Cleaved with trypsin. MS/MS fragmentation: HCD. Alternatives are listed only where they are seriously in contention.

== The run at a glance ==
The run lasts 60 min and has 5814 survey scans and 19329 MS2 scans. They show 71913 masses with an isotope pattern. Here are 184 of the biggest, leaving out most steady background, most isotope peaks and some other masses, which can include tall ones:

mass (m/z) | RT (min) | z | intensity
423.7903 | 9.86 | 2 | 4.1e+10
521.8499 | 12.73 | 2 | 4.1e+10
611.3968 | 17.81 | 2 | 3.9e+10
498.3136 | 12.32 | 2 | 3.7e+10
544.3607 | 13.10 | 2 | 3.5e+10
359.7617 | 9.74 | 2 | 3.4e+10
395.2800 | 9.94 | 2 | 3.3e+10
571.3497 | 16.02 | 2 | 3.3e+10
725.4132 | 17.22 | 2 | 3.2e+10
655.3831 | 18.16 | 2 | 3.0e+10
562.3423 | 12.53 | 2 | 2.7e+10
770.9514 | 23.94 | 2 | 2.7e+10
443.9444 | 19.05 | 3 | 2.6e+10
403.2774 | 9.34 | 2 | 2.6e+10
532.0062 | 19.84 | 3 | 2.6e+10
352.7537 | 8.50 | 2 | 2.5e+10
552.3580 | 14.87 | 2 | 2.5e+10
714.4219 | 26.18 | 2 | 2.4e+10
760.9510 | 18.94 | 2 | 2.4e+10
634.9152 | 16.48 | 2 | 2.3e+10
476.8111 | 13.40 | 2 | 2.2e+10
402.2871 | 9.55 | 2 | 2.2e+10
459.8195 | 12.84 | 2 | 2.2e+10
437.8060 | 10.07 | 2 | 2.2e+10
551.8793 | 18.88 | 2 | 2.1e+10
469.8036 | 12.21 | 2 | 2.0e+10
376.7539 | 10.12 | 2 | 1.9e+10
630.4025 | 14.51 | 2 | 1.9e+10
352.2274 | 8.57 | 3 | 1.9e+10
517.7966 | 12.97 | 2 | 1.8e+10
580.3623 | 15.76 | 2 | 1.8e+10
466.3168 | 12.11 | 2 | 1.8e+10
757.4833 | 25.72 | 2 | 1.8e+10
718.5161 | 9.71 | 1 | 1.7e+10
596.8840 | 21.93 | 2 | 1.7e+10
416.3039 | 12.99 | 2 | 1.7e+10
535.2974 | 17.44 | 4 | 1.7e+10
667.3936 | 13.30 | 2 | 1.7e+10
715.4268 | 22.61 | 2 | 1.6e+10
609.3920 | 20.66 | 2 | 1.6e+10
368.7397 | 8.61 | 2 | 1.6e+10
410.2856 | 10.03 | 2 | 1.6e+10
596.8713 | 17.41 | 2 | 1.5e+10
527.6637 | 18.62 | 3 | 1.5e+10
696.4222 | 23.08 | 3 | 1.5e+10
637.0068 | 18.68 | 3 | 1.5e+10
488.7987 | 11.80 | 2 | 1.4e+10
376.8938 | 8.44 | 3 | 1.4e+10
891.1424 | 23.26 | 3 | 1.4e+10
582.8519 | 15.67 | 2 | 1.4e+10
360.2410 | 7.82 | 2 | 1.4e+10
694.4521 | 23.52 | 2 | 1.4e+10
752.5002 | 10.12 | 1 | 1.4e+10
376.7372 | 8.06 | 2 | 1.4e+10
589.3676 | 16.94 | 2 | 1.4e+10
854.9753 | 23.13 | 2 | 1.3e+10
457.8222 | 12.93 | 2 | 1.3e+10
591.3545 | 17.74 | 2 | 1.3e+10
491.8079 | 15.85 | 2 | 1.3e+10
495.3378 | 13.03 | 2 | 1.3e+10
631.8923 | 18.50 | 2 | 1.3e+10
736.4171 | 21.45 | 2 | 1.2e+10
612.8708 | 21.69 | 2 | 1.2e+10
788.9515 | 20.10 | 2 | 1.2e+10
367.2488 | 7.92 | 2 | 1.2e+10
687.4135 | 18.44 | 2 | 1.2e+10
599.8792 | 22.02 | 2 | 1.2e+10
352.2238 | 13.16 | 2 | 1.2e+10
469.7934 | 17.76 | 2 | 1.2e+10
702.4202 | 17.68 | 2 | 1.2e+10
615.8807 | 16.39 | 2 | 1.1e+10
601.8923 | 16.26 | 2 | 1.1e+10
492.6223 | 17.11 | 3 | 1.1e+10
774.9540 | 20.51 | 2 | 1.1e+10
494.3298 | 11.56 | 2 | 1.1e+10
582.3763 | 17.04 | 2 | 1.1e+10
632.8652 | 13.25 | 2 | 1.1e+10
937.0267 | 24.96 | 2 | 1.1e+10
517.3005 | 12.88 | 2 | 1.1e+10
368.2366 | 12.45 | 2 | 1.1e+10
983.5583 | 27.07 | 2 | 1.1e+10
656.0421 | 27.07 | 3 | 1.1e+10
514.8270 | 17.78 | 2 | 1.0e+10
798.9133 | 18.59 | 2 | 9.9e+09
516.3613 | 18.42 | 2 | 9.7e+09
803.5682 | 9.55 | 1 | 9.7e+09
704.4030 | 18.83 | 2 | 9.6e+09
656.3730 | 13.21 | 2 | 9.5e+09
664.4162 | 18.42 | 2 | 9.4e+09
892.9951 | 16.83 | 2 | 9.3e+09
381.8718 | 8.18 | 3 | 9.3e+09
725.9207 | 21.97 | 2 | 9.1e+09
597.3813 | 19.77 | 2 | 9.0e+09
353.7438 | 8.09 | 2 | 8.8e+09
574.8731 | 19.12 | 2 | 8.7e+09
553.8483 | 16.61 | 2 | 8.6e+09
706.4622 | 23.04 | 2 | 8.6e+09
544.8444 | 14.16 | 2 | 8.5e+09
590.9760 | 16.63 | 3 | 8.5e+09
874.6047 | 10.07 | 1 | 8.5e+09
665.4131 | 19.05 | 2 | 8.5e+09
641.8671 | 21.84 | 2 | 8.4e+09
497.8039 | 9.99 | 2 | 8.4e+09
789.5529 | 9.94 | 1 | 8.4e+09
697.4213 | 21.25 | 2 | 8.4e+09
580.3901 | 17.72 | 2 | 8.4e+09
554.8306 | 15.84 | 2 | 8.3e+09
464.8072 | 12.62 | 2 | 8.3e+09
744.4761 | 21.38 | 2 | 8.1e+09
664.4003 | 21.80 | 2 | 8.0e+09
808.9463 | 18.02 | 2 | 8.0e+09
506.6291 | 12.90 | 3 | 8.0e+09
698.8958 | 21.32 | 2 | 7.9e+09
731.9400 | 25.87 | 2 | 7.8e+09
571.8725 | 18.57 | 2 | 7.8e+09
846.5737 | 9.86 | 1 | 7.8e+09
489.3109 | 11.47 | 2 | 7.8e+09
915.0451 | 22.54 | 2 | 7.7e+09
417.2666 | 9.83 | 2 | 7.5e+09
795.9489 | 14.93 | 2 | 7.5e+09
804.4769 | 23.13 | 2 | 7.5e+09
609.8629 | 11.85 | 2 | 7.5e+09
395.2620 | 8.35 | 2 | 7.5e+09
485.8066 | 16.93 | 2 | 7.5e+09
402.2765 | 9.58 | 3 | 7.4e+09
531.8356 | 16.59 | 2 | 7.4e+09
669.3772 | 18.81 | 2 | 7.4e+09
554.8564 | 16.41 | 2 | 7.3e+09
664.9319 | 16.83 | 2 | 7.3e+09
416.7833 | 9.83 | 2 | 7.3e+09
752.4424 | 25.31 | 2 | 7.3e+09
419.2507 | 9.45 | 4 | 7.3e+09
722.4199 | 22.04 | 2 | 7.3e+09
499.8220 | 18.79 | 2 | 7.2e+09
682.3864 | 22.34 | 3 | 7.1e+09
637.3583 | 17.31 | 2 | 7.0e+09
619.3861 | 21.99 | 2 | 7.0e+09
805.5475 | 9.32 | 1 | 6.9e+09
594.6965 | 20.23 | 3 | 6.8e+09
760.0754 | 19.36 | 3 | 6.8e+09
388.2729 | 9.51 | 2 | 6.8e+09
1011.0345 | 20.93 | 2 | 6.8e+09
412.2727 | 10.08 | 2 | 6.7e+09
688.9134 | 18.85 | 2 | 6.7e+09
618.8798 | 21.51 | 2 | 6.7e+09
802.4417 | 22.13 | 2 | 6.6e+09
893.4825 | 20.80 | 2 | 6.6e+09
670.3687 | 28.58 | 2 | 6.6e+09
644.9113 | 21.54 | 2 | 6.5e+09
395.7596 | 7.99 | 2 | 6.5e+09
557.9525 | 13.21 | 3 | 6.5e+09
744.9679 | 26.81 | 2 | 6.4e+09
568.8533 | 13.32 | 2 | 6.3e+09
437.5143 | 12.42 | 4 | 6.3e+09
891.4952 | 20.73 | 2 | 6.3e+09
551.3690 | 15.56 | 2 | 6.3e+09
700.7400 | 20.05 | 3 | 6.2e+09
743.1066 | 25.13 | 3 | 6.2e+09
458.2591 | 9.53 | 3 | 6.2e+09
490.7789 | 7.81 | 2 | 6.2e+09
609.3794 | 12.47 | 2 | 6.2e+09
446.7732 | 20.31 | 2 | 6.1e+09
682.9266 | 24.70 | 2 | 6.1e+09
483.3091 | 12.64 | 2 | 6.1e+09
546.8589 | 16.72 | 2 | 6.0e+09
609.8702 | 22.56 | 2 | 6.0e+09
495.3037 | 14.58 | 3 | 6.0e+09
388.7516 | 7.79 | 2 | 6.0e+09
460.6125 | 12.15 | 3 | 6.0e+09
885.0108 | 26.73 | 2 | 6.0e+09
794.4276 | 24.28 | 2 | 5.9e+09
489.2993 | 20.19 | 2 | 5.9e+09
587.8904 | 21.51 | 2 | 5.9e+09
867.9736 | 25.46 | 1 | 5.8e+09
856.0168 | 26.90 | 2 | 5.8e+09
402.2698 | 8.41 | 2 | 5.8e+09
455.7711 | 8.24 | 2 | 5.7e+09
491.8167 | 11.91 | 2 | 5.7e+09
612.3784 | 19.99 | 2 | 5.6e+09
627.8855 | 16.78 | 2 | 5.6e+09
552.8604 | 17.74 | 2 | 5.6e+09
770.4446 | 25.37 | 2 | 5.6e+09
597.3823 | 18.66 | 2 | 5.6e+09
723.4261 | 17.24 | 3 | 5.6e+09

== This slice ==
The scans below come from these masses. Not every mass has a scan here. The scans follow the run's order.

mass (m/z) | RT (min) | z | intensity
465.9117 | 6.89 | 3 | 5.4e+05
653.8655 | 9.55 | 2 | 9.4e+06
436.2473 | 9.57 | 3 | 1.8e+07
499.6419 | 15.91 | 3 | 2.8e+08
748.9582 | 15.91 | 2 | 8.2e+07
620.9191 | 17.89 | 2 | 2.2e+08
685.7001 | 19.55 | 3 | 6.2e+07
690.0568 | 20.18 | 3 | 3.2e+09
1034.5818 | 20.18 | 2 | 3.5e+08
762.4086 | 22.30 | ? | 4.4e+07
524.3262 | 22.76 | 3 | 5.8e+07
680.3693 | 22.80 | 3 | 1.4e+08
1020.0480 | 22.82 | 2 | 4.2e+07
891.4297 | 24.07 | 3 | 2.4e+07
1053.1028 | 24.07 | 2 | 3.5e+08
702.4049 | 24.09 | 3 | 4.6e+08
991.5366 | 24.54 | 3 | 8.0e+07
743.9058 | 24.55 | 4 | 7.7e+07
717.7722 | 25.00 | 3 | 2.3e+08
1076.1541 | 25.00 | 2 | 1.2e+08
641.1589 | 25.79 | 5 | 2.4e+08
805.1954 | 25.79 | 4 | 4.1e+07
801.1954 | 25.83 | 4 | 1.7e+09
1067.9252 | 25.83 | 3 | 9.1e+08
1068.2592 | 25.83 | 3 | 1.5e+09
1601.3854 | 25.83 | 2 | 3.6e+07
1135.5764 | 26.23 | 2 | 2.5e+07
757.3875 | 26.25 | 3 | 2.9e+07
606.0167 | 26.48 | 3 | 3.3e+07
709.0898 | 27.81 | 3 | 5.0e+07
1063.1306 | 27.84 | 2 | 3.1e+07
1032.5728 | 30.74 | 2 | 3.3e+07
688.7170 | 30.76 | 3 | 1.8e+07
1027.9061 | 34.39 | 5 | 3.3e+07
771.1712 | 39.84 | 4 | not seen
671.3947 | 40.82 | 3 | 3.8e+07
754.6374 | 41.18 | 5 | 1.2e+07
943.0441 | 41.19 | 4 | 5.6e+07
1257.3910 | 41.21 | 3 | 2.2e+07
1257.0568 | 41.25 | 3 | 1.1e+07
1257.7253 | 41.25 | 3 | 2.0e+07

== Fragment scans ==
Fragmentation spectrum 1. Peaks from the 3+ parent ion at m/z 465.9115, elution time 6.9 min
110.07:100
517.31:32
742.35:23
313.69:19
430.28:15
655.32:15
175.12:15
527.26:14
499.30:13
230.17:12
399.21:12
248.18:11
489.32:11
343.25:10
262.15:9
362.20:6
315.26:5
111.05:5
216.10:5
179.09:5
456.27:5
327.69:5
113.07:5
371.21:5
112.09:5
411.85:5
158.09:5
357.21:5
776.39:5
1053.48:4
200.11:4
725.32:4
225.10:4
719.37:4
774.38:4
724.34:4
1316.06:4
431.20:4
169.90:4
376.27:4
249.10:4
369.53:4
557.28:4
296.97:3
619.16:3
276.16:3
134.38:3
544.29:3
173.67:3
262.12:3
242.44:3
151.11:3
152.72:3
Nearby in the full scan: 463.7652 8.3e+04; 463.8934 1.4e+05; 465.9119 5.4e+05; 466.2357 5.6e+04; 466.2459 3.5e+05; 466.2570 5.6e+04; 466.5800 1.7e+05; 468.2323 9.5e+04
Fragment ions: 175.12 y1; 262.15 y2; 399.21 y3; 200.11 y3++; 527.26 y4; 655.32 y5; 742.35 y6; 1053.48 y9; 343.25 b1; 430.28 b2; 517.31 b3; 327.69 b4++; 371.21 b5++; 158.09 y1-NH3; 724.34 y6-H2O; 725.32 y6-NH3; 431.20 y7-H2O++; 499.30 b3-H2O; 362.20 b5-H2O++; 315.26 a1; 489.32 a3; 216.10 int SQ; 225.10 int SH; 110.07 immonium H; 112.09 immonium R-NH3; 230.17 whole tag
Peptide candidates:
1. (tmt)-ISSHSQQHSR - high, 99%

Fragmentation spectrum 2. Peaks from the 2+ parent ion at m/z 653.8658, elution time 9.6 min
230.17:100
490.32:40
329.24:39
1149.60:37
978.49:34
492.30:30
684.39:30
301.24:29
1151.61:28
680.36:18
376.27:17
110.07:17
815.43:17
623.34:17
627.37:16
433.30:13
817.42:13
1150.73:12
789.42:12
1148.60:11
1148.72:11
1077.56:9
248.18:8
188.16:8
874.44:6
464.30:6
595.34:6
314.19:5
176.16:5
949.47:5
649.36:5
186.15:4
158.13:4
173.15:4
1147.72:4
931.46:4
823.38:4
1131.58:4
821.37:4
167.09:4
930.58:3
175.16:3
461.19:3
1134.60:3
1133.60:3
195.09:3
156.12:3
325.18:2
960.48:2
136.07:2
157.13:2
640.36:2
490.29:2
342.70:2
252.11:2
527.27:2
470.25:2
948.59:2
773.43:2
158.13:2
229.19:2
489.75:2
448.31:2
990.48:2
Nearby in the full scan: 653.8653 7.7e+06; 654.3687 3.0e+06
Fragment ions: 376.27 y1; 433.30 y2; 490.32 y3; 627.37 y4; 314.19 y4++; 684.39 y5; 342.70 y5++; 815.43 y6; 978.49 y7; 489.75 y7++; 329.24 b1; 492.30 b2; 623.34 b3; 680.36 b4; 817.42 b5; 874.44 b6; 931.46 b7; 301.24 a1; 464.30 a2; 595.34 a3; 789.42 a5; 167.09 int GH-CO; 195.09 int GH; 252.11 int GHG; 110.07 immonium H; 136.07 immonium Y; 230.17 whole tag
Peptide candidates:
1. (tmt)-VYMGHGGK(tmt) - high, 99%

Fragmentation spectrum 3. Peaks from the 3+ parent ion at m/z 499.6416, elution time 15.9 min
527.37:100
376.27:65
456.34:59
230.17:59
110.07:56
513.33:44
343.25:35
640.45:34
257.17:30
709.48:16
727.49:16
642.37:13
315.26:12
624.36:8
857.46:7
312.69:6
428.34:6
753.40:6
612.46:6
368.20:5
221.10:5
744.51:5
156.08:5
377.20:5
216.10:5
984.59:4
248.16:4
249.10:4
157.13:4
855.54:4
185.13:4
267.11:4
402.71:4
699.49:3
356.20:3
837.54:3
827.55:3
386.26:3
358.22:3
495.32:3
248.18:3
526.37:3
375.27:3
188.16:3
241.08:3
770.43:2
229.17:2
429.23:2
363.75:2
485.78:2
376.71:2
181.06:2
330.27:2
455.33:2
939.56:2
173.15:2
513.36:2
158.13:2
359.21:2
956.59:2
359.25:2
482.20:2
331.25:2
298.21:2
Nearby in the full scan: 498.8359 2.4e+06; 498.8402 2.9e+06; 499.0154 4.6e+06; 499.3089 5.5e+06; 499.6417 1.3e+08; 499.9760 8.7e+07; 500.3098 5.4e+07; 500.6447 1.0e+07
Fragment ions: 376.27 y1; 513.33 y2; 257.17 y2++; 642.37 y3; 770.43 y4; 857.46 y5; 429.23 y5++; 485.78 y6++; 343.25 b1; 456.34 b2; 527.37 b3; 640.45 b4; 727.49 b5; 855.54 b6; 984.59 b7; 359.25 y1-NH3; 495.32 y2-H2O; 624.36 y3-H2O; 312.69 y3-H2O++; 753.40 y4-NH3; 376.71 y4-H2O++; 377.20 y4-NH3++; 709.48 b5-H2O; 837.54 b6-H2O; 315.26 a1; 428.34 a2; 612.46 a4; 699.49 a5; 827.55 a6; 956.59 a7; 157.13 int LA-CO; 185.13 int LA; 216.10 int SQ; 249.10 int EH-H2O; 267.11 int EH; 298.21 int LAL; 482.20 int SQEH; 110.07 immonium H; 230.17 whole tag
Peptide candidates:
1. (tmt)-LLALSQEHK(tmt) - high, 99%

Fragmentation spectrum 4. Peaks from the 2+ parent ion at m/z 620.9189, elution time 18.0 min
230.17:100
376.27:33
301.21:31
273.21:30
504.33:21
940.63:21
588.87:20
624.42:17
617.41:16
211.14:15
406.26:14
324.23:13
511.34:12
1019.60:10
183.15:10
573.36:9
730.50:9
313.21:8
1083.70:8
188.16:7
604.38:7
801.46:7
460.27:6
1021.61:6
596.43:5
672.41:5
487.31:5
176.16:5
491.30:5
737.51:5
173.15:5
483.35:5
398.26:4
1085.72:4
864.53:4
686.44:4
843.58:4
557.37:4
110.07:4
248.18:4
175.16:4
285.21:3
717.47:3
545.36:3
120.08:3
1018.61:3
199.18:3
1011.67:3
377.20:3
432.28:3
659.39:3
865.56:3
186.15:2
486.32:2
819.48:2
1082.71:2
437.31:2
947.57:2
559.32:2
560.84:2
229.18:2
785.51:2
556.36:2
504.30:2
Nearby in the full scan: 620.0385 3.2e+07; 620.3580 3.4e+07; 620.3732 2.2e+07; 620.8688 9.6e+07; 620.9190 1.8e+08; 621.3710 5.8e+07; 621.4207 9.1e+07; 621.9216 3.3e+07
Fragment ions: 376.27 y1; 504.33 y2; 617.41 y3; 730.50 y4; 843.58 y5; 940.63 y6; 301.21 b1; 398.26 b2; 511.34 b3; 624.42 b4; 737.51 b5; 865.56 b6; 486.32 y2-H2O; 487.31 y2-NH3; 273.21 a1; 483.35 a3; 596.43 a4; 324.23 int PLL; 437.31 int PLLI; 230.17 whole tag
Peptide candidates:
1. (tmt)-APLLIQK(tmt) - high, 99%

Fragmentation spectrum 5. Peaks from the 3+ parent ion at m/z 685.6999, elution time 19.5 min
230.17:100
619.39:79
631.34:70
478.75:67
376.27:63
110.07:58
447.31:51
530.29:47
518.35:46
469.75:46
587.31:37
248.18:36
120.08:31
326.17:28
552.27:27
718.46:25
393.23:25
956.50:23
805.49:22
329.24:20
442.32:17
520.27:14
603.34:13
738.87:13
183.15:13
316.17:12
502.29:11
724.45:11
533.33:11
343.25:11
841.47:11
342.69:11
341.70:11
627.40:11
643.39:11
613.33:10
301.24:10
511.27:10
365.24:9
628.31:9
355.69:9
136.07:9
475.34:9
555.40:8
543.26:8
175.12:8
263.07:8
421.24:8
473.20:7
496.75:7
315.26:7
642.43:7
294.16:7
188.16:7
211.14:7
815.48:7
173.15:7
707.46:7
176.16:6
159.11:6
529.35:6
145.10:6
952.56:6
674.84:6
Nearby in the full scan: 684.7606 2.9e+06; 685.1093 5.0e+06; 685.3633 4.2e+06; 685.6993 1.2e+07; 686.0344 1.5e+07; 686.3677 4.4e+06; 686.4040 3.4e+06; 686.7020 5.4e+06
Fragment ions: 376.27 y1; 447.31 y2; 518.35 y3; 619.39 y4; 718.46 y5; 805.49 y6; 952.56 y7; 393.23 b1; 530.29 b2; 631.34 b3; 316.17 b3++; 841.47 b5; 421.24 b5++; 956.50 b6; 478.75 b6++; 552.27 b7++; 613.33 b3-H2O; 355.69 b4-H2O++; 469.75 b6-H2O++; 543.26 b7-H2O++; 365.24 a1; 502.29 a2; 603.34 a3; 183.15 int PL-CO; 211.14 int PL; 263.07 int DM(ox); 326.17 int PLD; 473.20 int PLDM(ox); 110.07 immonium H; 120.08 immonium F; 136.07 immonium Y; 230.17 whole tag
Peptide candidates:
1. (tmt)-YHTPLDM(ox)FSVTAAK(tmt) - high, 99%

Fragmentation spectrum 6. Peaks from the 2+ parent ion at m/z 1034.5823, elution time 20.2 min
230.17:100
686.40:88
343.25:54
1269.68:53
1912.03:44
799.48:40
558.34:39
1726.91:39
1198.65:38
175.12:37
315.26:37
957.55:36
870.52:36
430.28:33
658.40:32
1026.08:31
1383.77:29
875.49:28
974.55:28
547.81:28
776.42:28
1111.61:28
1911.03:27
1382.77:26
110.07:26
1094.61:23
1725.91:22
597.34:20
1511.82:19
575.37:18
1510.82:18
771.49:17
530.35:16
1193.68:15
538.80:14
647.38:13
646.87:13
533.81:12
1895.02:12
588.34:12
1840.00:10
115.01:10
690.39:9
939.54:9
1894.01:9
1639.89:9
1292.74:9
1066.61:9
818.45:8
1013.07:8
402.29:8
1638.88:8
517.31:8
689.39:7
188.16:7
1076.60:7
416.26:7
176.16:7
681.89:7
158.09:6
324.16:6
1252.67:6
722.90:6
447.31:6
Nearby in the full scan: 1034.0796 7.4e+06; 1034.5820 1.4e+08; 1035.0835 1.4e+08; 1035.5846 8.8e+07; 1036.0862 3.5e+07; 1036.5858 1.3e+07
Fragment ions: 175.12 y1; 416.26 y3; 517.31 y4; 588.34 y5; 689.39 y6; 776.42 y7; 875.49 y8; 974.55 y9; 1111.61 y10; 1198.65 y11; 1269.68 y12; 1382.77 y13; 1510.82 y14; 1638.88 y15; 1725.91 y16; 343.25 b1; 430.28 b2; 558.34 b3; 686.40 b4; 799.48 b5; 870.52 b6; 957.55 b7; 1094.61 b8; 547.81 b8++; 1193.68 b9; 597.34 b9++; 1292.74 b10; 646.87 b10++; 690.39 b11++; 158.09 y1-NH3; 939.54 b7-H2O; 1076.60 b8-H2O; 538.80 b8-H2O++; 818.45 b14-NH3++; 315.26 a1; 402.29 a2; 530.35 a3; 658.40 a4; 771.49 a5; 1066.61 a8; 1026.08 p-NH3++; 324.16 int SHV; 110.07 immonium H; 230.17 whole tag; 647.38 b10++ 13C; 1383.77 y13 13C; 1511.82 y14 13C; 1639.89 y15 13C; 1726.91 y16 13C
Peptide candidates:
1. (tmt)-LSQQIASHVVSTATQLR - high, 99%

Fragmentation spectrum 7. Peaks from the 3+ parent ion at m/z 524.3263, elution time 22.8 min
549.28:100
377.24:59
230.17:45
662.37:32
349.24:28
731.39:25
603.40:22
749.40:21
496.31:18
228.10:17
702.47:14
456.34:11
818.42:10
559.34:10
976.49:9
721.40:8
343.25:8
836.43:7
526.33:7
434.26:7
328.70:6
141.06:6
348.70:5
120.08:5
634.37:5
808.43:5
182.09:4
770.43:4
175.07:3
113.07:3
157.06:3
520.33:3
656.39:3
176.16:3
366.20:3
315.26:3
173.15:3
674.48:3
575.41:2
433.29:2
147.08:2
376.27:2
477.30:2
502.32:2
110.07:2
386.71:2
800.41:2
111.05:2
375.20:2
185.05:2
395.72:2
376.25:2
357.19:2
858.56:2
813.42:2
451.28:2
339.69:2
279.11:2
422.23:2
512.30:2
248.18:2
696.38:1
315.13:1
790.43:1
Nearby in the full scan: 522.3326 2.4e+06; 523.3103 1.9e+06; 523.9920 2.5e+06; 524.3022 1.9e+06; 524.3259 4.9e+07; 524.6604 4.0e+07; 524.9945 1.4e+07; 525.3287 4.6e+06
Fragment ions: 376.27 y1; 433.29 y2; 502.32 y3; 559.34 y4; 656.39 y5; 328.70 y5++; 770.43 y7; 343.25 b1; 456.34 b2; 603.40 b3; 702.47 b4; 858.56 b6; 696.38 y6-NH3; 348.70 y6-NH3++; 315.26 a1; 575.41 a3; 674.48 a4; 120.08 immonium F; 230.17 whole tag
Peptide candidates:
1. (tmt)-IIFVVGGPGS(-h2o)GK(tmt) - low, 60%

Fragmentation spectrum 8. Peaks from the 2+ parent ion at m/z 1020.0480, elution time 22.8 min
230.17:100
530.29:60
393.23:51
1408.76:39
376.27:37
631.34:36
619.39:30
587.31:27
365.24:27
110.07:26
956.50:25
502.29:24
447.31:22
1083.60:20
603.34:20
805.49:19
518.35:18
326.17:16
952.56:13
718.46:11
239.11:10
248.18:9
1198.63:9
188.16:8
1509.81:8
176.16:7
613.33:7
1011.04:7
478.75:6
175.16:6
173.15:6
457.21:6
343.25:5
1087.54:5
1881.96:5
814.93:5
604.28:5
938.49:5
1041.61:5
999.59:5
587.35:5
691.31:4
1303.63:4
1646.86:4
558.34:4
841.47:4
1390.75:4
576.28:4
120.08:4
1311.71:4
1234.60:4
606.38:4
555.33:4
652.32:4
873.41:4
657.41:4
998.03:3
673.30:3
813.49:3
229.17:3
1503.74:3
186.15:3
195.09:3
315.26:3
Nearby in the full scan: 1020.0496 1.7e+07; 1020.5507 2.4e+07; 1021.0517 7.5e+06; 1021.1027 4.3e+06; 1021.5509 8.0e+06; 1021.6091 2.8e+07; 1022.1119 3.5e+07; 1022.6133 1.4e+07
Relative to scan 5, this peptide measures about 16.00 Da lighter. The peaks in common include scan 5's b6, y1, y2, y3, y4, y5, y6 and y7.
Fragment ions: 376.27 y1; 447.31 y2; 518.35 y3; 619.39 y4; 718.46 y5; 805.49 y6; 952.56 y7; 1083.60 y8; 1198.63 y9; 1311.71 y10; 1408.76 y11; 1509.81 y12; 1646.86 y13; 393.23 b1; 530.29 b2; 631.34 b3; 841.47 b5; 956.50 b6; 1087.54 b7; 1234.60 b8; 1390.75 y11-H2O; 814.93 y13-H2O++; 613.33 b3-H2O; 938.49 b6-H2O; 1303.63 b9-H2O; 652.32 b9-H2O++; 1503.74 b11-H2O; 365.24 a1; 502.29 a2; 603.34 a3; 1011.04 p-H2O++; 239.11 int HT; 326.17 int PLD; 457.21 int PLDM; 604.28 int PLDMF; 691.31 int PLDMFS; 110.07 immonium H; 120.08 immonium F; 230.17 whole tag
Peptide candidates:
1. (tmt)-YHTPLDMFSVTAAK(tmt) - high, 99%

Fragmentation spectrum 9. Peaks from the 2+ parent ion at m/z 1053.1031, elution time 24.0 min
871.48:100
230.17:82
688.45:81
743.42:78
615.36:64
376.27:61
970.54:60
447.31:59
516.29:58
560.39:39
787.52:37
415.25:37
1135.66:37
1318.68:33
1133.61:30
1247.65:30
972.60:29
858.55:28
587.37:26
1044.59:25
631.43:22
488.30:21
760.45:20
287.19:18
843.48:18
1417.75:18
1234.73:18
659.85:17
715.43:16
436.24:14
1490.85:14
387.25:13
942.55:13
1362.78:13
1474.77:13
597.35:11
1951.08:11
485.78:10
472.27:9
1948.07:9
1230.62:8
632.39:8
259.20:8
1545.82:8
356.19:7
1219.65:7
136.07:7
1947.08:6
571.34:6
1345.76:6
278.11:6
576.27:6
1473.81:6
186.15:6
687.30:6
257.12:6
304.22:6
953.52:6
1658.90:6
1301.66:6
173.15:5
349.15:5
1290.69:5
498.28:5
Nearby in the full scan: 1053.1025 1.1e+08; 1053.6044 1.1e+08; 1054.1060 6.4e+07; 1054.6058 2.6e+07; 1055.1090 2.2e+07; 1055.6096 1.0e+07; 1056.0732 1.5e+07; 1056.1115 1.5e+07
Fragment ions: 376.27 y1; 447.31 y2; 560.39 y3; 631.43 y4; 688.45 y5; 787.52 y6; 858.55 y7; 972.60 y8; 1135.66 y9; 1234.73 y10; 1362.78 y11; 1490.85 y12; 287.19 b1; 415.25 b2; 516.29 b3; 615.36 b4; 743.42 b5; 871.48 b6; 970.54 b7; 1133.61 b8; 1247.65 b9; 1318.68 b10; 1417.75 b11; 1474.77 b12; 1545.82 b13; 1658.90 b14; 1345.76 y11-NH3; 1473.81 y12-NH3; 498.28 b3-H2O; 597.35 b4-H2O; 953.52 b7-NH3; 1230.62 b9-NH3; 1301.66 b10-NH3; 259.20 a1; 387.25 a2; 488.30 a3; 587.37 a4; 715.43 a5; 843.48 a6; 942.55 a7; 1219.65 a9; 1290.69 a10; 1044.59 p-NH3++; 257.12 int QQ; 278.11 int YN; 349.15 int YNA; 356.19 int VQQ; 136.07 immonium Y; 230.17 whole tag
Peptide candidates:
1. (tmt)-GQTVQQVYNAVGALAK(tmt) - high, 99%

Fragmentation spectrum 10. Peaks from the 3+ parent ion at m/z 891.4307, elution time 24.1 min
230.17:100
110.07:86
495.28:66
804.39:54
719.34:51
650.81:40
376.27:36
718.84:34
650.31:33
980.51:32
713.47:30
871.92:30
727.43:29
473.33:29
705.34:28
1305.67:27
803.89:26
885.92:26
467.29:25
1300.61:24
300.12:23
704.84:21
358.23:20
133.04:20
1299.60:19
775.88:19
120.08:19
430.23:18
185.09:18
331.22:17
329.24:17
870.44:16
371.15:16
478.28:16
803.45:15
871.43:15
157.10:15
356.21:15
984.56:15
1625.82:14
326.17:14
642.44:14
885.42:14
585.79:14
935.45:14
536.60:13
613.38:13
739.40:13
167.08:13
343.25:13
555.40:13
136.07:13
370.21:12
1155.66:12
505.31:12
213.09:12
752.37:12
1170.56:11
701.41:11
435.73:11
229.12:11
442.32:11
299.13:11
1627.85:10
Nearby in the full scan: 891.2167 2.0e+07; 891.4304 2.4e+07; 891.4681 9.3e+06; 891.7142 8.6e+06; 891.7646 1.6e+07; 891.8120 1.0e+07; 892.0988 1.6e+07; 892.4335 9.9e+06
Fragment ions: 430.23 y4; 804.39 y7; 358.23 b2; 495.28 b3; 739.40 b5; 370.21 b5++; 870.44 b6; 435.73 b6++; 1170.56 b8; 585.79 b8++; 1299.60 b9; 650.31 b9++; 718.84 b10++; 803.89 b12++; 885.42 b13++; 229.12 y2-NH3; 467.29 a3; 299.13 int PSN; 110.07 immonium H; 120.08 immonium F; 133.04 immonium C(cam); 136.07 immonium Y; 230.17 whole tag; 650.81 b9++ 13C; 719.34 b10++ 13C; 885.92 b13++ 13C; 1300.61 b9 13C
Peptide candidates:
1. (tmt)-AGHPFMWNEHLGYVLTC(cam)PSNL - high, 99%

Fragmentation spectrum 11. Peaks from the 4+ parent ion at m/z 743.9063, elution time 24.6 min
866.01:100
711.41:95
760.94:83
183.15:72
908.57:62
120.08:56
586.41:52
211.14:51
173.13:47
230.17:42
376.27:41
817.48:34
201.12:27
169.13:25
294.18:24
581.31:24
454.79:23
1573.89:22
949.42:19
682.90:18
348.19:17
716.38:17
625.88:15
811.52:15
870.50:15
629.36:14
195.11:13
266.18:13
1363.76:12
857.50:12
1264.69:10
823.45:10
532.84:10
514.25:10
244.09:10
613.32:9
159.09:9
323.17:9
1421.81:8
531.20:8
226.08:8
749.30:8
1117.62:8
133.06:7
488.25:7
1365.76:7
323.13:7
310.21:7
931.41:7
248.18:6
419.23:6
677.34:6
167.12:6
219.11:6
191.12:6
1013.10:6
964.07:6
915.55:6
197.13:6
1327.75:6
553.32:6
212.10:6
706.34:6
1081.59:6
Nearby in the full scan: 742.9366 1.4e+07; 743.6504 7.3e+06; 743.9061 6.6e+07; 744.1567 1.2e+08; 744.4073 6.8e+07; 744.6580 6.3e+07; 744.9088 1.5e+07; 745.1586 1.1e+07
Fragment ions: 376.27 y1; 586.41 y3; 811.52 y5; 908.57 y6; 454.79 y6++; 532.84 y7++; 625.88 y8++; 682.90 y9++; 1421.81 y10; 711.41 y10++; 760.94 y11++; 817.48 y12++; 866.01 y13++; 915.55 y14++; 964.07 y15++; 201.12 b2; 348.19 b3; 419.23 b4; 706.34 b7; 949.42 b9; 857.50 y13-NH3++; 488.25 b5-H2O; 931.41 b9-H2O; 173.13 a2; 167.12 int PP-CO; 169.13 int PV-CO; 183.15 int PL-CO; 191.12 int FA-CO; 195.11 int PP; 197.13 int PV; 211.14 int PL; 219.11 int FA; 226.08 int EN-H2O; 244.09 int EN; 294.18 int PPV; 310.21 int VPL; 323.17 int PPQ; 514.25 int GNWR; 120.08 immonium F; 159.09 immonium W; 230.17 whole tag
Peptide candidates:
1. SLFASAENEPPVPLVGNWRPPQPIK(tmt) - high, 99%

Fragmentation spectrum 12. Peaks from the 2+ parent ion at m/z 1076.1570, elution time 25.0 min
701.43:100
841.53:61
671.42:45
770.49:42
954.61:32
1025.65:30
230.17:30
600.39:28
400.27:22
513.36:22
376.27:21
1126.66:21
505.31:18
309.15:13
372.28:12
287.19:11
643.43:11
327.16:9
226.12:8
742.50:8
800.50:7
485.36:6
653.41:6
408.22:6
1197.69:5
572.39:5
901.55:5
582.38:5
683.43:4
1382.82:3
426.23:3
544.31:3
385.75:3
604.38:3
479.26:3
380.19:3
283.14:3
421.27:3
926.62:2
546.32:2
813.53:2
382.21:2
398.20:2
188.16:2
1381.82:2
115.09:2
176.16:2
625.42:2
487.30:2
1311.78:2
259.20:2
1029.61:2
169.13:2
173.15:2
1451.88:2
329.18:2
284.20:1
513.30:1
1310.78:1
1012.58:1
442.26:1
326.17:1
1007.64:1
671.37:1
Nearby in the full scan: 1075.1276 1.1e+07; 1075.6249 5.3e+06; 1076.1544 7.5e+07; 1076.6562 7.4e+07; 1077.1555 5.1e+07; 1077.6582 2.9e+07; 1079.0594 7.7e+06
Fragment ions: 376.27 y1; 505.31 y2; 604.38 y3; 701.43 y4; 800.50 y5; 901.55 y6; 1029.61 y7; 1126.66 y8; 1197.69 y9; 1310.78 y10; 1381.82 y11; 287.19 b1; 400.27 b2; 513.36 b3; 600.39 b4; 671.42 b5; 770.49 b6; 841.53 b7; 954.61 b8; 1025.65 b9; 487.30 y2-H2O; 683.43 y4-H2O; 1012.58 y7-NH3; 582.38 b4-H2O; 653.41 b5-H2O; 1007.64 b9-H2O; 259.20 a1; 372.28 a2; 485.36 a3; 572.39 a4; 643.43 a5; 742.50 a6; 813.53 a7; 926.62 a8; 226.12 int PQ; 284.20 int VAL; 309.15 int PQT-H2O; 326.17 int PVE; 327.16 int PQT; 329.18 int QTV; 398.20 int APQT; 426.23 int PQTV; 230.17 whole tag; 1311.78 y10 13C
Peptide candidates:
1. (tmt)-GLLSAVALAPQTVPVEK(tmt) - high, 99%

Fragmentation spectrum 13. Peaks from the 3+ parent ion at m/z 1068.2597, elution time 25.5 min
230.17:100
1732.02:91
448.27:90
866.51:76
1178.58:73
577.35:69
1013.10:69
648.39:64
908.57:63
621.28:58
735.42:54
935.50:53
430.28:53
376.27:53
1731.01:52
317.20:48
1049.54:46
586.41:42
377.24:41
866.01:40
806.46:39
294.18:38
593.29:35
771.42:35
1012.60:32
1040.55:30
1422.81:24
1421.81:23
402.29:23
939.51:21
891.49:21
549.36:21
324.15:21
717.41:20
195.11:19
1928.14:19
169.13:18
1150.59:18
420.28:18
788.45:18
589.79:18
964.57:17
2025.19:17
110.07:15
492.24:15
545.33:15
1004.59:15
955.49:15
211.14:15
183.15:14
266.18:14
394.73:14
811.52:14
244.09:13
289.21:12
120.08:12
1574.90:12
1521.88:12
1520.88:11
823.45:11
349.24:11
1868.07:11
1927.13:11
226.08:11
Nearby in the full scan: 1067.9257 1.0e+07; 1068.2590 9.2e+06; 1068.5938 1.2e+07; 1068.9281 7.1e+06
Fragment ions: 376.27 y1; 586.41 y3; 811.52 y5; 908.57 y6; 1421.81 y10; 1520.88 y11; 1731.01 y13; 866.01 y13++; 1927.13 y15; 1012.60 y16++; 317.20 b1; 430.28 b2; 577.35 b3; 648.39 b4; 735.42 b5; 806.46 b6; 935.50 b7; 1049.54 b8; 1178.58 b9; 717.41 b5-H2O; 788.45 b6-H2O; 289.21 a1; 402.29 a2; 549.36 a3; 1150.59 a9; 183.15 int PL-CO; 195.11 int PP; 211.14 int PL; 226.08 int EN-H2O; 244.09 int EN; 294.18 int PPV; 324.15 int EPP; 120.08 immonium F; 230.17 whole tag; 866.51 y13++ 13C; 1013.10 y16++ 13C; 1422.81 y10 13C; 1521.88 y11 13C; 1732.02 y13 13C; 1928.14 y15 13C
Peptide candidates:
1. (tmt)-SLFASAENEPPVPLVGNWRPPQPIK(tmt) isolated at M+1 - high, 99%

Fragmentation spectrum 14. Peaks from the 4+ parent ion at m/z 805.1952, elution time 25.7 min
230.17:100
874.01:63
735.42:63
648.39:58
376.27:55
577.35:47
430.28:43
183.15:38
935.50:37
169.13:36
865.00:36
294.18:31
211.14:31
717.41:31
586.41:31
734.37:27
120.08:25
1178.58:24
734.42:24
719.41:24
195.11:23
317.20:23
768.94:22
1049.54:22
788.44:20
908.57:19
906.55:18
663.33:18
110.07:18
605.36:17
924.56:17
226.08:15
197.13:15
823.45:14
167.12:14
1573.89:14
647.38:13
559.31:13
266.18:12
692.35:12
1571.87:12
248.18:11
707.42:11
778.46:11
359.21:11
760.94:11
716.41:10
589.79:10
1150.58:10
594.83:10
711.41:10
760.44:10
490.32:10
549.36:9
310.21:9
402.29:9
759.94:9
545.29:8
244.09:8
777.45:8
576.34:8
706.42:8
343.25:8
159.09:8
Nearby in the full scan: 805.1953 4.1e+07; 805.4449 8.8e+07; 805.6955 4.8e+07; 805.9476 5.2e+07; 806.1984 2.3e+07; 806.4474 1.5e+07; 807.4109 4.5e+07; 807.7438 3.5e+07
Fragment ions: 376.27 y1; 586.41 y3; 924.56 y6; 719.41 y10++; 768.94 y11++; 874.01 y13++; 317.20 b1; 430.28 b2; 577.35 b3; 648.39 b4; 735.42 b5; 935.50 b7; 1049.54 b8; 1178.58 b9; 717.41 b5-H2O; 788.44 b6-H2O; 402.29 a2; 549.36 a3; 707.42 a5; 1150.58 a9; 167.12 int PP-CO; 169.13 int PV-CO; 183.15 int PL-CO; 195.11 int PP; 197.13 int PV; 211.14 int PL; 226.08 int EN-H2O; 244.09 int EN; 294.18 int PPV; 310.21 int VPL; 120.08 immonium F; 159.09 immonium W; 230.17 whole tag
Peptide candidates:
1. (tmt)-SLFASAENEPPVPLVGNWRP(ox)PQPIK(tmt) - very low, 30%
2. (tmt)-SLFASAENEPPVPLVGNWRPP(ox)QPIK(tmt) - very low, 30%
3. (tmt)-SLFASAENEPPVPLVGNW(ox)RPPQPIK(tmt) - very low, 5%
The fragments leave the site open.

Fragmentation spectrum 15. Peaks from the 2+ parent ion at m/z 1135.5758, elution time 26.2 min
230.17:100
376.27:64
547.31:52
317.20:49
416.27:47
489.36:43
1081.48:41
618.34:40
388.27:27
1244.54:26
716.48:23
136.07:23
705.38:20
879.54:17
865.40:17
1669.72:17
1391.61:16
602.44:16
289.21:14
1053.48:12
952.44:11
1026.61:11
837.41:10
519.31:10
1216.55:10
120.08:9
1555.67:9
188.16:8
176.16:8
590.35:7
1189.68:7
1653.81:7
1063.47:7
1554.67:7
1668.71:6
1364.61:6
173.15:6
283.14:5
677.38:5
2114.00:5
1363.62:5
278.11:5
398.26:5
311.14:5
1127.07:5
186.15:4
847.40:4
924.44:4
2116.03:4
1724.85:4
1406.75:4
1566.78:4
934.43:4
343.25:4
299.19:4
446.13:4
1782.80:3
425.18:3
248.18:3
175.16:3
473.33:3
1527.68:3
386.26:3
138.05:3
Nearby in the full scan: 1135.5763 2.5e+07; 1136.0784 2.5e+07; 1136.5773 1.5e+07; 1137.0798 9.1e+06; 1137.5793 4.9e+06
Fragment ions: 376.27 y1; 489.36 y2; 602.44 y3; 716.48 y4; 879.54 y5; 1026.61 y6; 1189.68 y7; 317.20 b1; 416.27 b2; 547.31 b3; 618.34 b4; 705.38 b5; 865.40 b6; 952.44 b7; 1081.48 b8; 1244.54 b9; 1391.61 b10; 1554.67 b11; 1668.71 b12; 398.26 b2-H2O; 847.40 b6-H2O; 934.43 b7-H2O; 1063.47 b8-H2O; 289.21 a1; 388.27 a2; 519.31 a3; 590.35 a4; 677.38 a5; 837.41 a6; 924.44 a7; 1053.48 a8; 1216.55 a9; 1363.62 a10; 1127.07 p-NH3++; 278.11 int YN; 283.14 int YF-CO; 311.14 int YF; 425.18 int FYN; 120.08 immonium F; 136.07 immonium Y; 230.17 whole tag; 1364.61 a10 13C; 1555.67 b11 13C
Peptide candidates:
1. (tmt)-SVMASC(cam)SEYFYNILK(tmt) - high, 99%

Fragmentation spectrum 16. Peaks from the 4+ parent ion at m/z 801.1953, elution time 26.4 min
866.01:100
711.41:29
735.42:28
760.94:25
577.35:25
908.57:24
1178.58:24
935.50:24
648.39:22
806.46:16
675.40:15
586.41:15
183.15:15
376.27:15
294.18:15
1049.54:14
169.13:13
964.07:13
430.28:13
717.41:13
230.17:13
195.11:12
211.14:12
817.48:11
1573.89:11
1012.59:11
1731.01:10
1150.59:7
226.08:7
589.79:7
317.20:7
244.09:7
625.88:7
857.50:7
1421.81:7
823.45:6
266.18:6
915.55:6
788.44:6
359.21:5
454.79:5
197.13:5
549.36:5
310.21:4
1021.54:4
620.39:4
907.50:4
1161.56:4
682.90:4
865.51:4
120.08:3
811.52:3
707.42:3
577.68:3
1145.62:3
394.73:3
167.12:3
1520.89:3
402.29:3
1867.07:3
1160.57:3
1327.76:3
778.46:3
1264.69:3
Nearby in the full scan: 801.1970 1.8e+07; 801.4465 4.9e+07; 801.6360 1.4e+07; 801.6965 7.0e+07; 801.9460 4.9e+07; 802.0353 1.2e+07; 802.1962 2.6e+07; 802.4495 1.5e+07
Compared with scan 11, the neutral mass is about 229.16 Da heavier. The peaks in common include scan 11's y9++, y10, y10++, y11++, y12++, y13++, y14++ and y15++. Shifted by that mass: scan 11's b2 to 430.28, b3 to 577.35, b4 to 648.39, b7 to 935.50, b9 to 1178.58.
Fragment ions: 376.27 y1; 586.41 y3; 811.52 y5; 908.57 y6; 454.79 y6++; 625.88 y8++; 682.90 y9++; 1421.81 y10; 711.41 y10++; 1520.89 y11; 760.94 y11++; 817.48 y12++; 1731.01 y13; 866.01 y13++; 577.68 y13+++; 915.55 y14++; 964.07 y15++; 1012.59 y16++; 675.40 y16+++; 317.20 b1; 430.28 b2; 577.35 b3; 648.39 b4; 735.42 b5; 806.46 b6; 935.50 b7; 1049.54 b8; 1178.58 b9; 857.50 y13-NH3++; 717.41 b5-H2O; 788.44 b6-H2O; 1160.57 b9-H2O; 1161.56 b9-NH3; 402.29 a2; 549.36 a3; 620.39 a4; 707.42 a5; 778.46 a6; 907.50 a7; 1021.54 a8; 1150.59 a9; 167.12 int PP-CO; 169.13 int PV-CO; 183.15 int PL-CO; 195.11 int PP; 197.13 int PV; 211.14 int PL; 226.08 int EN-H2O; 244.09 int EN; 294.18 int PPV; 310.21 int VPL; 120.08 immonium F; 230.17 whole tag
Peptide candidates:
1. (tmt)-SLFASAENEPPVPLVGNWRPPQPIK(tmt) - high, 99%

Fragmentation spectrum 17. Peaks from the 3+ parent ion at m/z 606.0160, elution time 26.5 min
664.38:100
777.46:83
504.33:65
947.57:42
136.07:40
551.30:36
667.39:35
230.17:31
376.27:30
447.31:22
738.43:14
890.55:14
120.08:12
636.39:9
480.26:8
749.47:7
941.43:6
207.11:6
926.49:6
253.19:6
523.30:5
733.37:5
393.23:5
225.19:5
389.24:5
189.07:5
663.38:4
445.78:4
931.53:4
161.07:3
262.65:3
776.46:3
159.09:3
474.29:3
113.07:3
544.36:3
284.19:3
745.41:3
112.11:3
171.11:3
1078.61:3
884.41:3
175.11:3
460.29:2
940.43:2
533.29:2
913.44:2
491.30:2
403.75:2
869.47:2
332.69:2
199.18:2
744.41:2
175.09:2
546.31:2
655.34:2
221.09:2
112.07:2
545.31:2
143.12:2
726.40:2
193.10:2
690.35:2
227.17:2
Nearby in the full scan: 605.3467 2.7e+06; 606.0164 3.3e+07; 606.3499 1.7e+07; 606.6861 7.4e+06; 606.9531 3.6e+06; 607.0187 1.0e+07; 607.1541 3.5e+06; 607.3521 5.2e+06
Fragment ions: 376.27 y1; 447.31 y2; 504.33 y3; 667.39 y4; 738.43 y5; 869.47 y6; 926.49 y7; 393.23 b1; 480.26 b2; 551.30 b3; 664.38 b4; 777.46 b5; 890.55 b6; 947.57 b7; 1078.61 b8; 533.29 b3-H2O; 523.30 a3; 636.39 a4; 749.47 a5; 143.12 int LG-CO; 161.07 int GM-CO; 171.11 int LG; 189.07 int GM; 193.10 int YG-CO; 199.18 int LI-CO; 221.09 int YG; 227.17 int LI; 284.19 int ILG; 136.07 immonium Y; 230.17 whole tag
Peptide candidates:
1. (tmt)-YSALILGMAYGAK(tmt) - medium, 75%
2. (tmt)-YSALIIGMAYGAK(tmt) - very low, 25%
Leucine and isoleucine cannot be told apart here.

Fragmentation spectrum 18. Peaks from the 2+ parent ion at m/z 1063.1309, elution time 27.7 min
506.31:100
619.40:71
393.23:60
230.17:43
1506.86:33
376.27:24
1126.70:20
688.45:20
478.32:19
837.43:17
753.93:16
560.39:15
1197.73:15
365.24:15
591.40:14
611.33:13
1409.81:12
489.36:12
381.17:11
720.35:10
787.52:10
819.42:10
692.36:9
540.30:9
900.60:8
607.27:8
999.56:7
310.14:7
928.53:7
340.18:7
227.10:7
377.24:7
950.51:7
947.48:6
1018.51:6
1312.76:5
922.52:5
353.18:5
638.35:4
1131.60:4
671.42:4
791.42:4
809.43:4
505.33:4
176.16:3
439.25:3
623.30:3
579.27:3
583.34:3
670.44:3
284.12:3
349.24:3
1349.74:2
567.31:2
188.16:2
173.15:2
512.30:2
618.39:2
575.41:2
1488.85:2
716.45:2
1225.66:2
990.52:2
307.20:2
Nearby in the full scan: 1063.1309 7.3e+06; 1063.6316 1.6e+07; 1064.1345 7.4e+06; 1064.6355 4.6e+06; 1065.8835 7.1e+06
Fragment ions: 376.27 y1; 489.36 y2; 560.39 y3; 688.45 y4; 787.52 y5; 900.60 y6; 1126.70 y8; 1197.73 y9; 1312.76 y10; 1409.81 y11; 1506.86 y12; 753.93 y12++; 393.23 b1; 506.31 b2; 619.40 b3; 716.45 b4; 928.53 b6; 999.56 b7; 1225.66 b9; 670.44 y4-H2O; 671.42 y4-NH3; 1488.85 y12-H2O; 365.24 a1; 478.32 a2; 591.40 a3; 227.10 int PE; 284.12 int PDA; 310.14 int PPD; 340.18 int PEL; 381.17 int PPDA; 439.25 int PELV; 567.31 int PELVQ; 607.27 int PPDAPE; 623.30 int PDAPEL; 638.35 int PELVQA; 230.17 whole tag
Peptide candidates:
1. (tmt)-YLLPPDAPELVQAIK(tmt) - high, 99%

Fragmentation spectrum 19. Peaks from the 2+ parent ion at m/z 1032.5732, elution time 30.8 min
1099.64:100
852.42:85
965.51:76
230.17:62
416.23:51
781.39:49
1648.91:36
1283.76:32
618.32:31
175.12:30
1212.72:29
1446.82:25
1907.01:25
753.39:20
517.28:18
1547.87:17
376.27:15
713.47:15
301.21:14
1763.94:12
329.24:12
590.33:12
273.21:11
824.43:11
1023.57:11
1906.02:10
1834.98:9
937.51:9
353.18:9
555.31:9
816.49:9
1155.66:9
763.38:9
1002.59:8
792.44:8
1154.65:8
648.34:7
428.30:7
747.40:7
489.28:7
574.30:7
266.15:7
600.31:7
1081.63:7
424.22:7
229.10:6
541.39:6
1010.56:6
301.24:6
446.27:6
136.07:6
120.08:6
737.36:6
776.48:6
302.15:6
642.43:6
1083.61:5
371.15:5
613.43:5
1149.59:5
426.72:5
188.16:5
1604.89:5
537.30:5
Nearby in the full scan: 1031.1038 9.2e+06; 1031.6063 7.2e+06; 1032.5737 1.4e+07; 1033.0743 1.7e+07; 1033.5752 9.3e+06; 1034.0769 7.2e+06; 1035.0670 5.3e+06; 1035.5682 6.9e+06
Fragment ions: 175.12 y1; 446.27 y4; 816.49 y8; 1002.59 y10; 1099.64 y11; 1212.72 y12; 1283.76 y13; 1446.82 y14; 1547.87 y15; 1648.91 y16; 1763.94 y17; 301.21 b1; 416.23 b2; 517.28 b3; 618.32 b4; 781.39 b5; 852.42 b6; 965.51 b7; 1149.59 b9; 1081.63 y11-H2O; 600.31 b4-H2O; 763.38 b5-H2O; 273.21 a1; 489.28 a3; 590.33 a4; 753.39 a5; 824.43 a6; 937.51 a7; 1023.57 p-H2O++; 555.31 int PSVSAL; 136.07 immonium Y; 230.17 whole tag
Peptide candidates:
1. (tmt)-ADTTYALPSVSALVSALR - high, 99%

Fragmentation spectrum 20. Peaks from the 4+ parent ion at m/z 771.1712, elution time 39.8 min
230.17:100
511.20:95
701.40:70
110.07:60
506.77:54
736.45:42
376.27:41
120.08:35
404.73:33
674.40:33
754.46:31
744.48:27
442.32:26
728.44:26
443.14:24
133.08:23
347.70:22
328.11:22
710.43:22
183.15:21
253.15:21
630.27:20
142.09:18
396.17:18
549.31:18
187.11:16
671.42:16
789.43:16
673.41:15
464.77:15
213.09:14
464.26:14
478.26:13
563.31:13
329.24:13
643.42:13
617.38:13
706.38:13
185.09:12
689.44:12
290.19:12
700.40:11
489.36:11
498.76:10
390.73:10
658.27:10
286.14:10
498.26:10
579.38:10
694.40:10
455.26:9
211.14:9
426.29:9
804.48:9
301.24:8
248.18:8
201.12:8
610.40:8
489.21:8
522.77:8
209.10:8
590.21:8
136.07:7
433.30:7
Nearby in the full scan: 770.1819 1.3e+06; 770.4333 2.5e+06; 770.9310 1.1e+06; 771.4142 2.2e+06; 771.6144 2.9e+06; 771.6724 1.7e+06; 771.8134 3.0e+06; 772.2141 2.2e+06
Fragment ions: 376.27 y1; 329.24 b1; 442.32 b2; 579.38 b3; 290.19 b3++; 694.40 b4; 347.70 b4++; 404.73 b5++; 478.26 b6++; 506.77 b7++; 563.31 b8++; 498.26 b7-NH3++; 301.24 a1; 286.14 int VEG; 110.07 immonium H; 120.08 immonium F; 136.07 immonium Y; 230.17 whole tag; 498.76 b7-NH3++ 13C
Peptide candidates:
1. (tmt)-VIHDNFGIVEGLMTTVYAITATQK(tmt) isolated at M+2 - medium, 65%
2. (tmt)-VIHDNFGIVEGLMTTVYAITATQ(deam)K(tmt) isolated at M+1 - very low, 10%
Either deamidation, or the instrument picked a heavier isotope.

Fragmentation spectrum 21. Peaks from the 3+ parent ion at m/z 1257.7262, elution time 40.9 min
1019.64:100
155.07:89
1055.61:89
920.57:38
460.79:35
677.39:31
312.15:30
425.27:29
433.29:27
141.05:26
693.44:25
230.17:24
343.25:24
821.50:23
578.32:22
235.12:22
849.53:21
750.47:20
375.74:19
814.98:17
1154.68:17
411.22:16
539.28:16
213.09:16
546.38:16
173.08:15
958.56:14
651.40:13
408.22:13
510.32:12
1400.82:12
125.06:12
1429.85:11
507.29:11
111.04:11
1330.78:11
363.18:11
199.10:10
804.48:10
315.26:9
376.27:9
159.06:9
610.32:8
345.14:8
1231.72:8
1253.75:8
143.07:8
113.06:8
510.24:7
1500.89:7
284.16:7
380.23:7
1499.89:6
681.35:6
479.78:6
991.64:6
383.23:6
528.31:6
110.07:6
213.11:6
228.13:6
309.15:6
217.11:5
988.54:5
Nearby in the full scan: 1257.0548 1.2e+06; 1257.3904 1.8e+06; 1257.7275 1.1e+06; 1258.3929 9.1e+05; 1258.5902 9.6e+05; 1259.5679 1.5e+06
Fragment ions: 376.27 y1; 433.29 y2; 546.38 y3; 693.44 y4; 821.50 y5; 958.56 y6; 479.78 y6++; 1055.61 y7; 528.31 y7++; 1154.68 y8; 1253.75 y9; 1400.82 y10; 1499.89 y11; 343.25 b1; 651.40 b4; 750.47 b5; 849.53 b6; 920.57 b7; 1019.64 b8; 1231.72 b10; 1330.78 b11; 1429.85 b12; 804.48 y5-NH3; 315.26 a1; 991.64 a8; 213.09 int PD; 228.13 int VQ; 235.12 int PH; 309.15 int PPN; 312.15 int VPD; 345.14 int TGAD; 363.18 int PHQ; 408.22 int PPNV; 411.22 int VPDV; 507.29 int PPNVV; 510.24 int PHQF; 539.28 int PDVVQ; 578.32 int PPNVVA; 610.32 int PDVVQA; 110.07 immonium H; 230.17 whole tag; 1500.89 y11 13C
Peptide candidates:
1. (tmt)-LPPNVVAVPDVVQAATGADILVFVVPHQFIGK(tmt) isolated at M+2 - high, 99%

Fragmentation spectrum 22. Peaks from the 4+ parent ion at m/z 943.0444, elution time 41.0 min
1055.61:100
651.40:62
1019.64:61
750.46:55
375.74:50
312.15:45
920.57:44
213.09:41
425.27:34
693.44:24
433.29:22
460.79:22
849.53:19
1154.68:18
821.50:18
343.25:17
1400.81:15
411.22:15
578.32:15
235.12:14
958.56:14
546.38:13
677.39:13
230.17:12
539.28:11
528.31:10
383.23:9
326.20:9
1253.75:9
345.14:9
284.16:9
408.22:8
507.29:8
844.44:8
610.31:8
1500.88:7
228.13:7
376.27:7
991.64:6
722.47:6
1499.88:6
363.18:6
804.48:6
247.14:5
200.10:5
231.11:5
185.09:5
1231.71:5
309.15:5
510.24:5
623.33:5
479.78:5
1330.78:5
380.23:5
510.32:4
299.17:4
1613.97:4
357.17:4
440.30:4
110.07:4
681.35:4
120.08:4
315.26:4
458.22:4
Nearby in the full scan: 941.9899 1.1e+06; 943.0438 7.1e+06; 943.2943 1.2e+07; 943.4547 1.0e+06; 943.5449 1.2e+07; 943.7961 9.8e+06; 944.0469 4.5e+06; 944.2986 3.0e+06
Fragment ions: 376.27 y1; 433.29 y2; 546.38 y3; 693.44 y4; 821.50 y5; 958.56 y6; 479.78 y6++; 1055.61 y7; 528.31 y7++; 1154.68 y8; 1253.75 y9; 1400.81 y10; 1499.88 y11; 343.25 b1; 440.30 b2; 651.40 b4; 750.46 b5; 849.53 b6; 920.57 b7; 1019.64 b8; 1231.71 b10; 1330.78 b11; 804.48 y5-NH3; 315.26 a1; 722.47 a5; 991.64 a8; 185.09 int PD-CO; 200.10 int QA; 213.09 int PD; 228.13 int VQ; 235.12 int PH; 247.14 int VF; 299.17 int VQA; 309.15 int PPN; 312.15 int VPD; 345.14 int TGAD; 357.17 int GADI; 363.18 int PHQ; 408.22 int PPNV; 411.22 int VPDV; 507.29 int PPNVV; 510.24 int PHQF; 539.28 int PDVVQ; 578.32 int PPNVVA; 610.31 int PDVVQA; 623.33 int PHQFI; 110.07 immonium H; 120.08 immonium F; 230.17 whole tag; 1500.88 y11 13C
Peptide candidates:
1. (tmt)-LPPNVVAVPDVVQAATGADILVFVVPHQFIGK(tmt) - high, 99%

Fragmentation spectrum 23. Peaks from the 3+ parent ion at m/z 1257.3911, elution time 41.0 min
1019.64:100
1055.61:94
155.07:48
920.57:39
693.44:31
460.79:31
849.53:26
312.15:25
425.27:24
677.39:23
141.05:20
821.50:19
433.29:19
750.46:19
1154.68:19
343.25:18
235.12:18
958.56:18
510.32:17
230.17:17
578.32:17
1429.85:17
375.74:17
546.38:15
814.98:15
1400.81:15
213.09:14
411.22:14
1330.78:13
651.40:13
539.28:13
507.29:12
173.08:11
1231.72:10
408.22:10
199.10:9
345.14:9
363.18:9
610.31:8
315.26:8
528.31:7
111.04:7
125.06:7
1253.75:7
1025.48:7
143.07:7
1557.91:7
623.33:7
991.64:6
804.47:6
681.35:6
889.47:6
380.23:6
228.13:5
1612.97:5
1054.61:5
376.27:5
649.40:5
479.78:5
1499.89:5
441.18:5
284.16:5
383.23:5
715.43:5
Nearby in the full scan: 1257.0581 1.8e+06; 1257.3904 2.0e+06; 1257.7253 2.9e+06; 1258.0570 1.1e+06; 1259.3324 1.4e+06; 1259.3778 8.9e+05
Fragment ions: 376.27 y1; 433.29 y2; 546.38 y3; 693.44 y4; 821.50 y5; 958.56 y6; 479.78 y6++; 1055.61 y7; 528.31 y7++; 1154.68 y8; 1253.75 y9; 1400.81 y10; 1499.89 y11; 1612.97 y12; 343.25 b1; 651.40 b4; 750.46 b5; 849.53 b6; 920.57 b7; 1019.64 b8; 1231.72 b10; 1330.78 b11; 1429.85 b12; 1557.91 b13; 804.47 y5-NH3; 315.26 a1; 991.64 a8; 213.09 int PD; 228.13 int VQ; 235.12 int PH; 312.15 int VPD; 345.14 int TGAD; 363.18 int PHQ; 408.22 int PPNV; 411.22 int VPDV; 507.29 int PPNVV; 539.28 int PDVVQ; 578.32 int PPNVVA; 610.31 int PDVVQA; 623.33 int PHQFI; 230.17 whole tag
Peptide candidates:
1. (tmt)-LPPNVVAVPDVVQAATGADILVFVVPHQFIGK(tmt) isolated at M+1 - high, 99%

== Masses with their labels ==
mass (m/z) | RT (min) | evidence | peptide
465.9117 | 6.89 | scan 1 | (tmt)-ISSHSQQHSR
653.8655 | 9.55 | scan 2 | (tmt)-VYMGHGGK(tmt)
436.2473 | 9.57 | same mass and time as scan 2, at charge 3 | (tmt)-VYMGHGGK(tmt)
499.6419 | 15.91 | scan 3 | (tmt)-LLALSQEHK(tmt)
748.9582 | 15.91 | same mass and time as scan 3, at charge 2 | (tmt)-LLALSQEHK(tmt)
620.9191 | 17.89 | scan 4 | (tmt)-APLLIQK(tmt)
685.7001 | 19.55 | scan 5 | (tmt)-YHTPLDM(ox)FSVTAAK(tmt)
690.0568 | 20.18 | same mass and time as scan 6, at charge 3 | (tmt)-LSQQIASHVVSTATQLR
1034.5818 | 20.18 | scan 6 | (tmt)-LSQQIASHVVSTATQLR
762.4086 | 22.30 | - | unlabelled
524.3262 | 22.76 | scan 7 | (tmt)-IIFVVGGPGS(-h2o)GK(tmt) (uncertain)
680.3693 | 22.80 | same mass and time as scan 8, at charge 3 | (tmt)-YHTPLDMFSVTAAK(tmt)
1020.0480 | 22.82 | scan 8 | (tmt)-YHTPLDMFSVTAAK(tmt)
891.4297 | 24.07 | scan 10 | (tmt)-AGHPFMWNEHLGYVLTC(cam)PSNL
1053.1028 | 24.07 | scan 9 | (tmt)-GQTVQQVYNAVGALAK(tmt)
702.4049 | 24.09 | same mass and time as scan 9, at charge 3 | (tmt)-GQTVQQVYNAVGALAK(tmt)
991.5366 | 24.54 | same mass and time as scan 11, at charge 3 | SLFASAENEPPVPLVGNWRPPQPIK(tmt)
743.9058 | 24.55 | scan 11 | SLFASAENEPPVPLVGNWRPPQPIK(tmt)
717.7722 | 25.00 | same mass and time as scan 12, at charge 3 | (tmt)-GLLSAVALAPQTVPVEK(tmt)
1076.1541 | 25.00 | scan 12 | (tmt)-GLLSAVALAPQTVPVEK(tmt)
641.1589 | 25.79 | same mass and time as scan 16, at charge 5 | (tmt)-SLFASAENEPPVPLVGNWRPPQPIK(tmt)
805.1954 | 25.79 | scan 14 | (tmt)-SLFASAENEPPVPLVGNWRP(ox)PQPIK(tmt) (only a guess)
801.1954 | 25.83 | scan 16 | (tmt)-SLFASAENEPPVPLVGNWRPPQPIK(tmt)
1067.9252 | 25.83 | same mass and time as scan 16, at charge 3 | (tmt)-SLFASAENEPPVPLVGNWRPPQPIK(tmt)
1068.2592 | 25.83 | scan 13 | (tmt)-SLFASAENEPPVPLVGNWRPPQPIK(tmt) isolated at M+1
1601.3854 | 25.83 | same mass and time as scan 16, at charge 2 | (tmt)-SLFASAENEPPVPLVGNWRPPQPIK(tmt)
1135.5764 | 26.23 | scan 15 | (tmt)-SVMASC(cam)SEYFYNILK(tmt)
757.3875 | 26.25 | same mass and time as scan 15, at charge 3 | (tmt)-SVMASC(cam)SEYFYNILK(tmt)
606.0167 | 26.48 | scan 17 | (tmt)-YSALILGMAYGAK(tmt) (I or L uncertain)
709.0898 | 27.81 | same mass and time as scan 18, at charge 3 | (tmt)-YLLPPDAPELVQAIK(tmt)
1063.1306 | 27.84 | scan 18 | (tmt)-YLLPPDAPELVQAIK(tmt)
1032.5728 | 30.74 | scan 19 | (tmt)-ADTTYALPSVSALVSALR
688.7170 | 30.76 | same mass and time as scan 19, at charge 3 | (tmt)-ADTTYALPSVSALVSALR
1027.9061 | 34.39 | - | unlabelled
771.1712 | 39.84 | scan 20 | (tmt)-VIHDNFGIVEGLMTTVYAITATQK(tmt) isolated at M+2 (uncertain)
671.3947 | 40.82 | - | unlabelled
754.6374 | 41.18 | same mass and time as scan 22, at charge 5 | (tmt)-LPPNVVAVPDVVQAATGADILVFVVPHQFIGK(tmt)
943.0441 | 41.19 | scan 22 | (tmt)-LPPNVVAVPDVVQAATGADILVFVVPHQFIGK(tmt)
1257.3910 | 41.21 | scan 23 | (tmt)-LPPNVVAVPDVVQAATGADILVFVVPHQFIGK(tmt) isolated at M+1
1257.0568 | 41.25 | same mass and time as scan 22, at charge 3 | (tmt)-LPPNVVAVPDVVQAATGADILVFVVPHQFIGK(tmt)
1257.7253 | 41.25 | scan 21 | (tmt)-LPPNVVAVPDVVQAATGADILVFVVPHQFIGK(tmt) isolated at M+2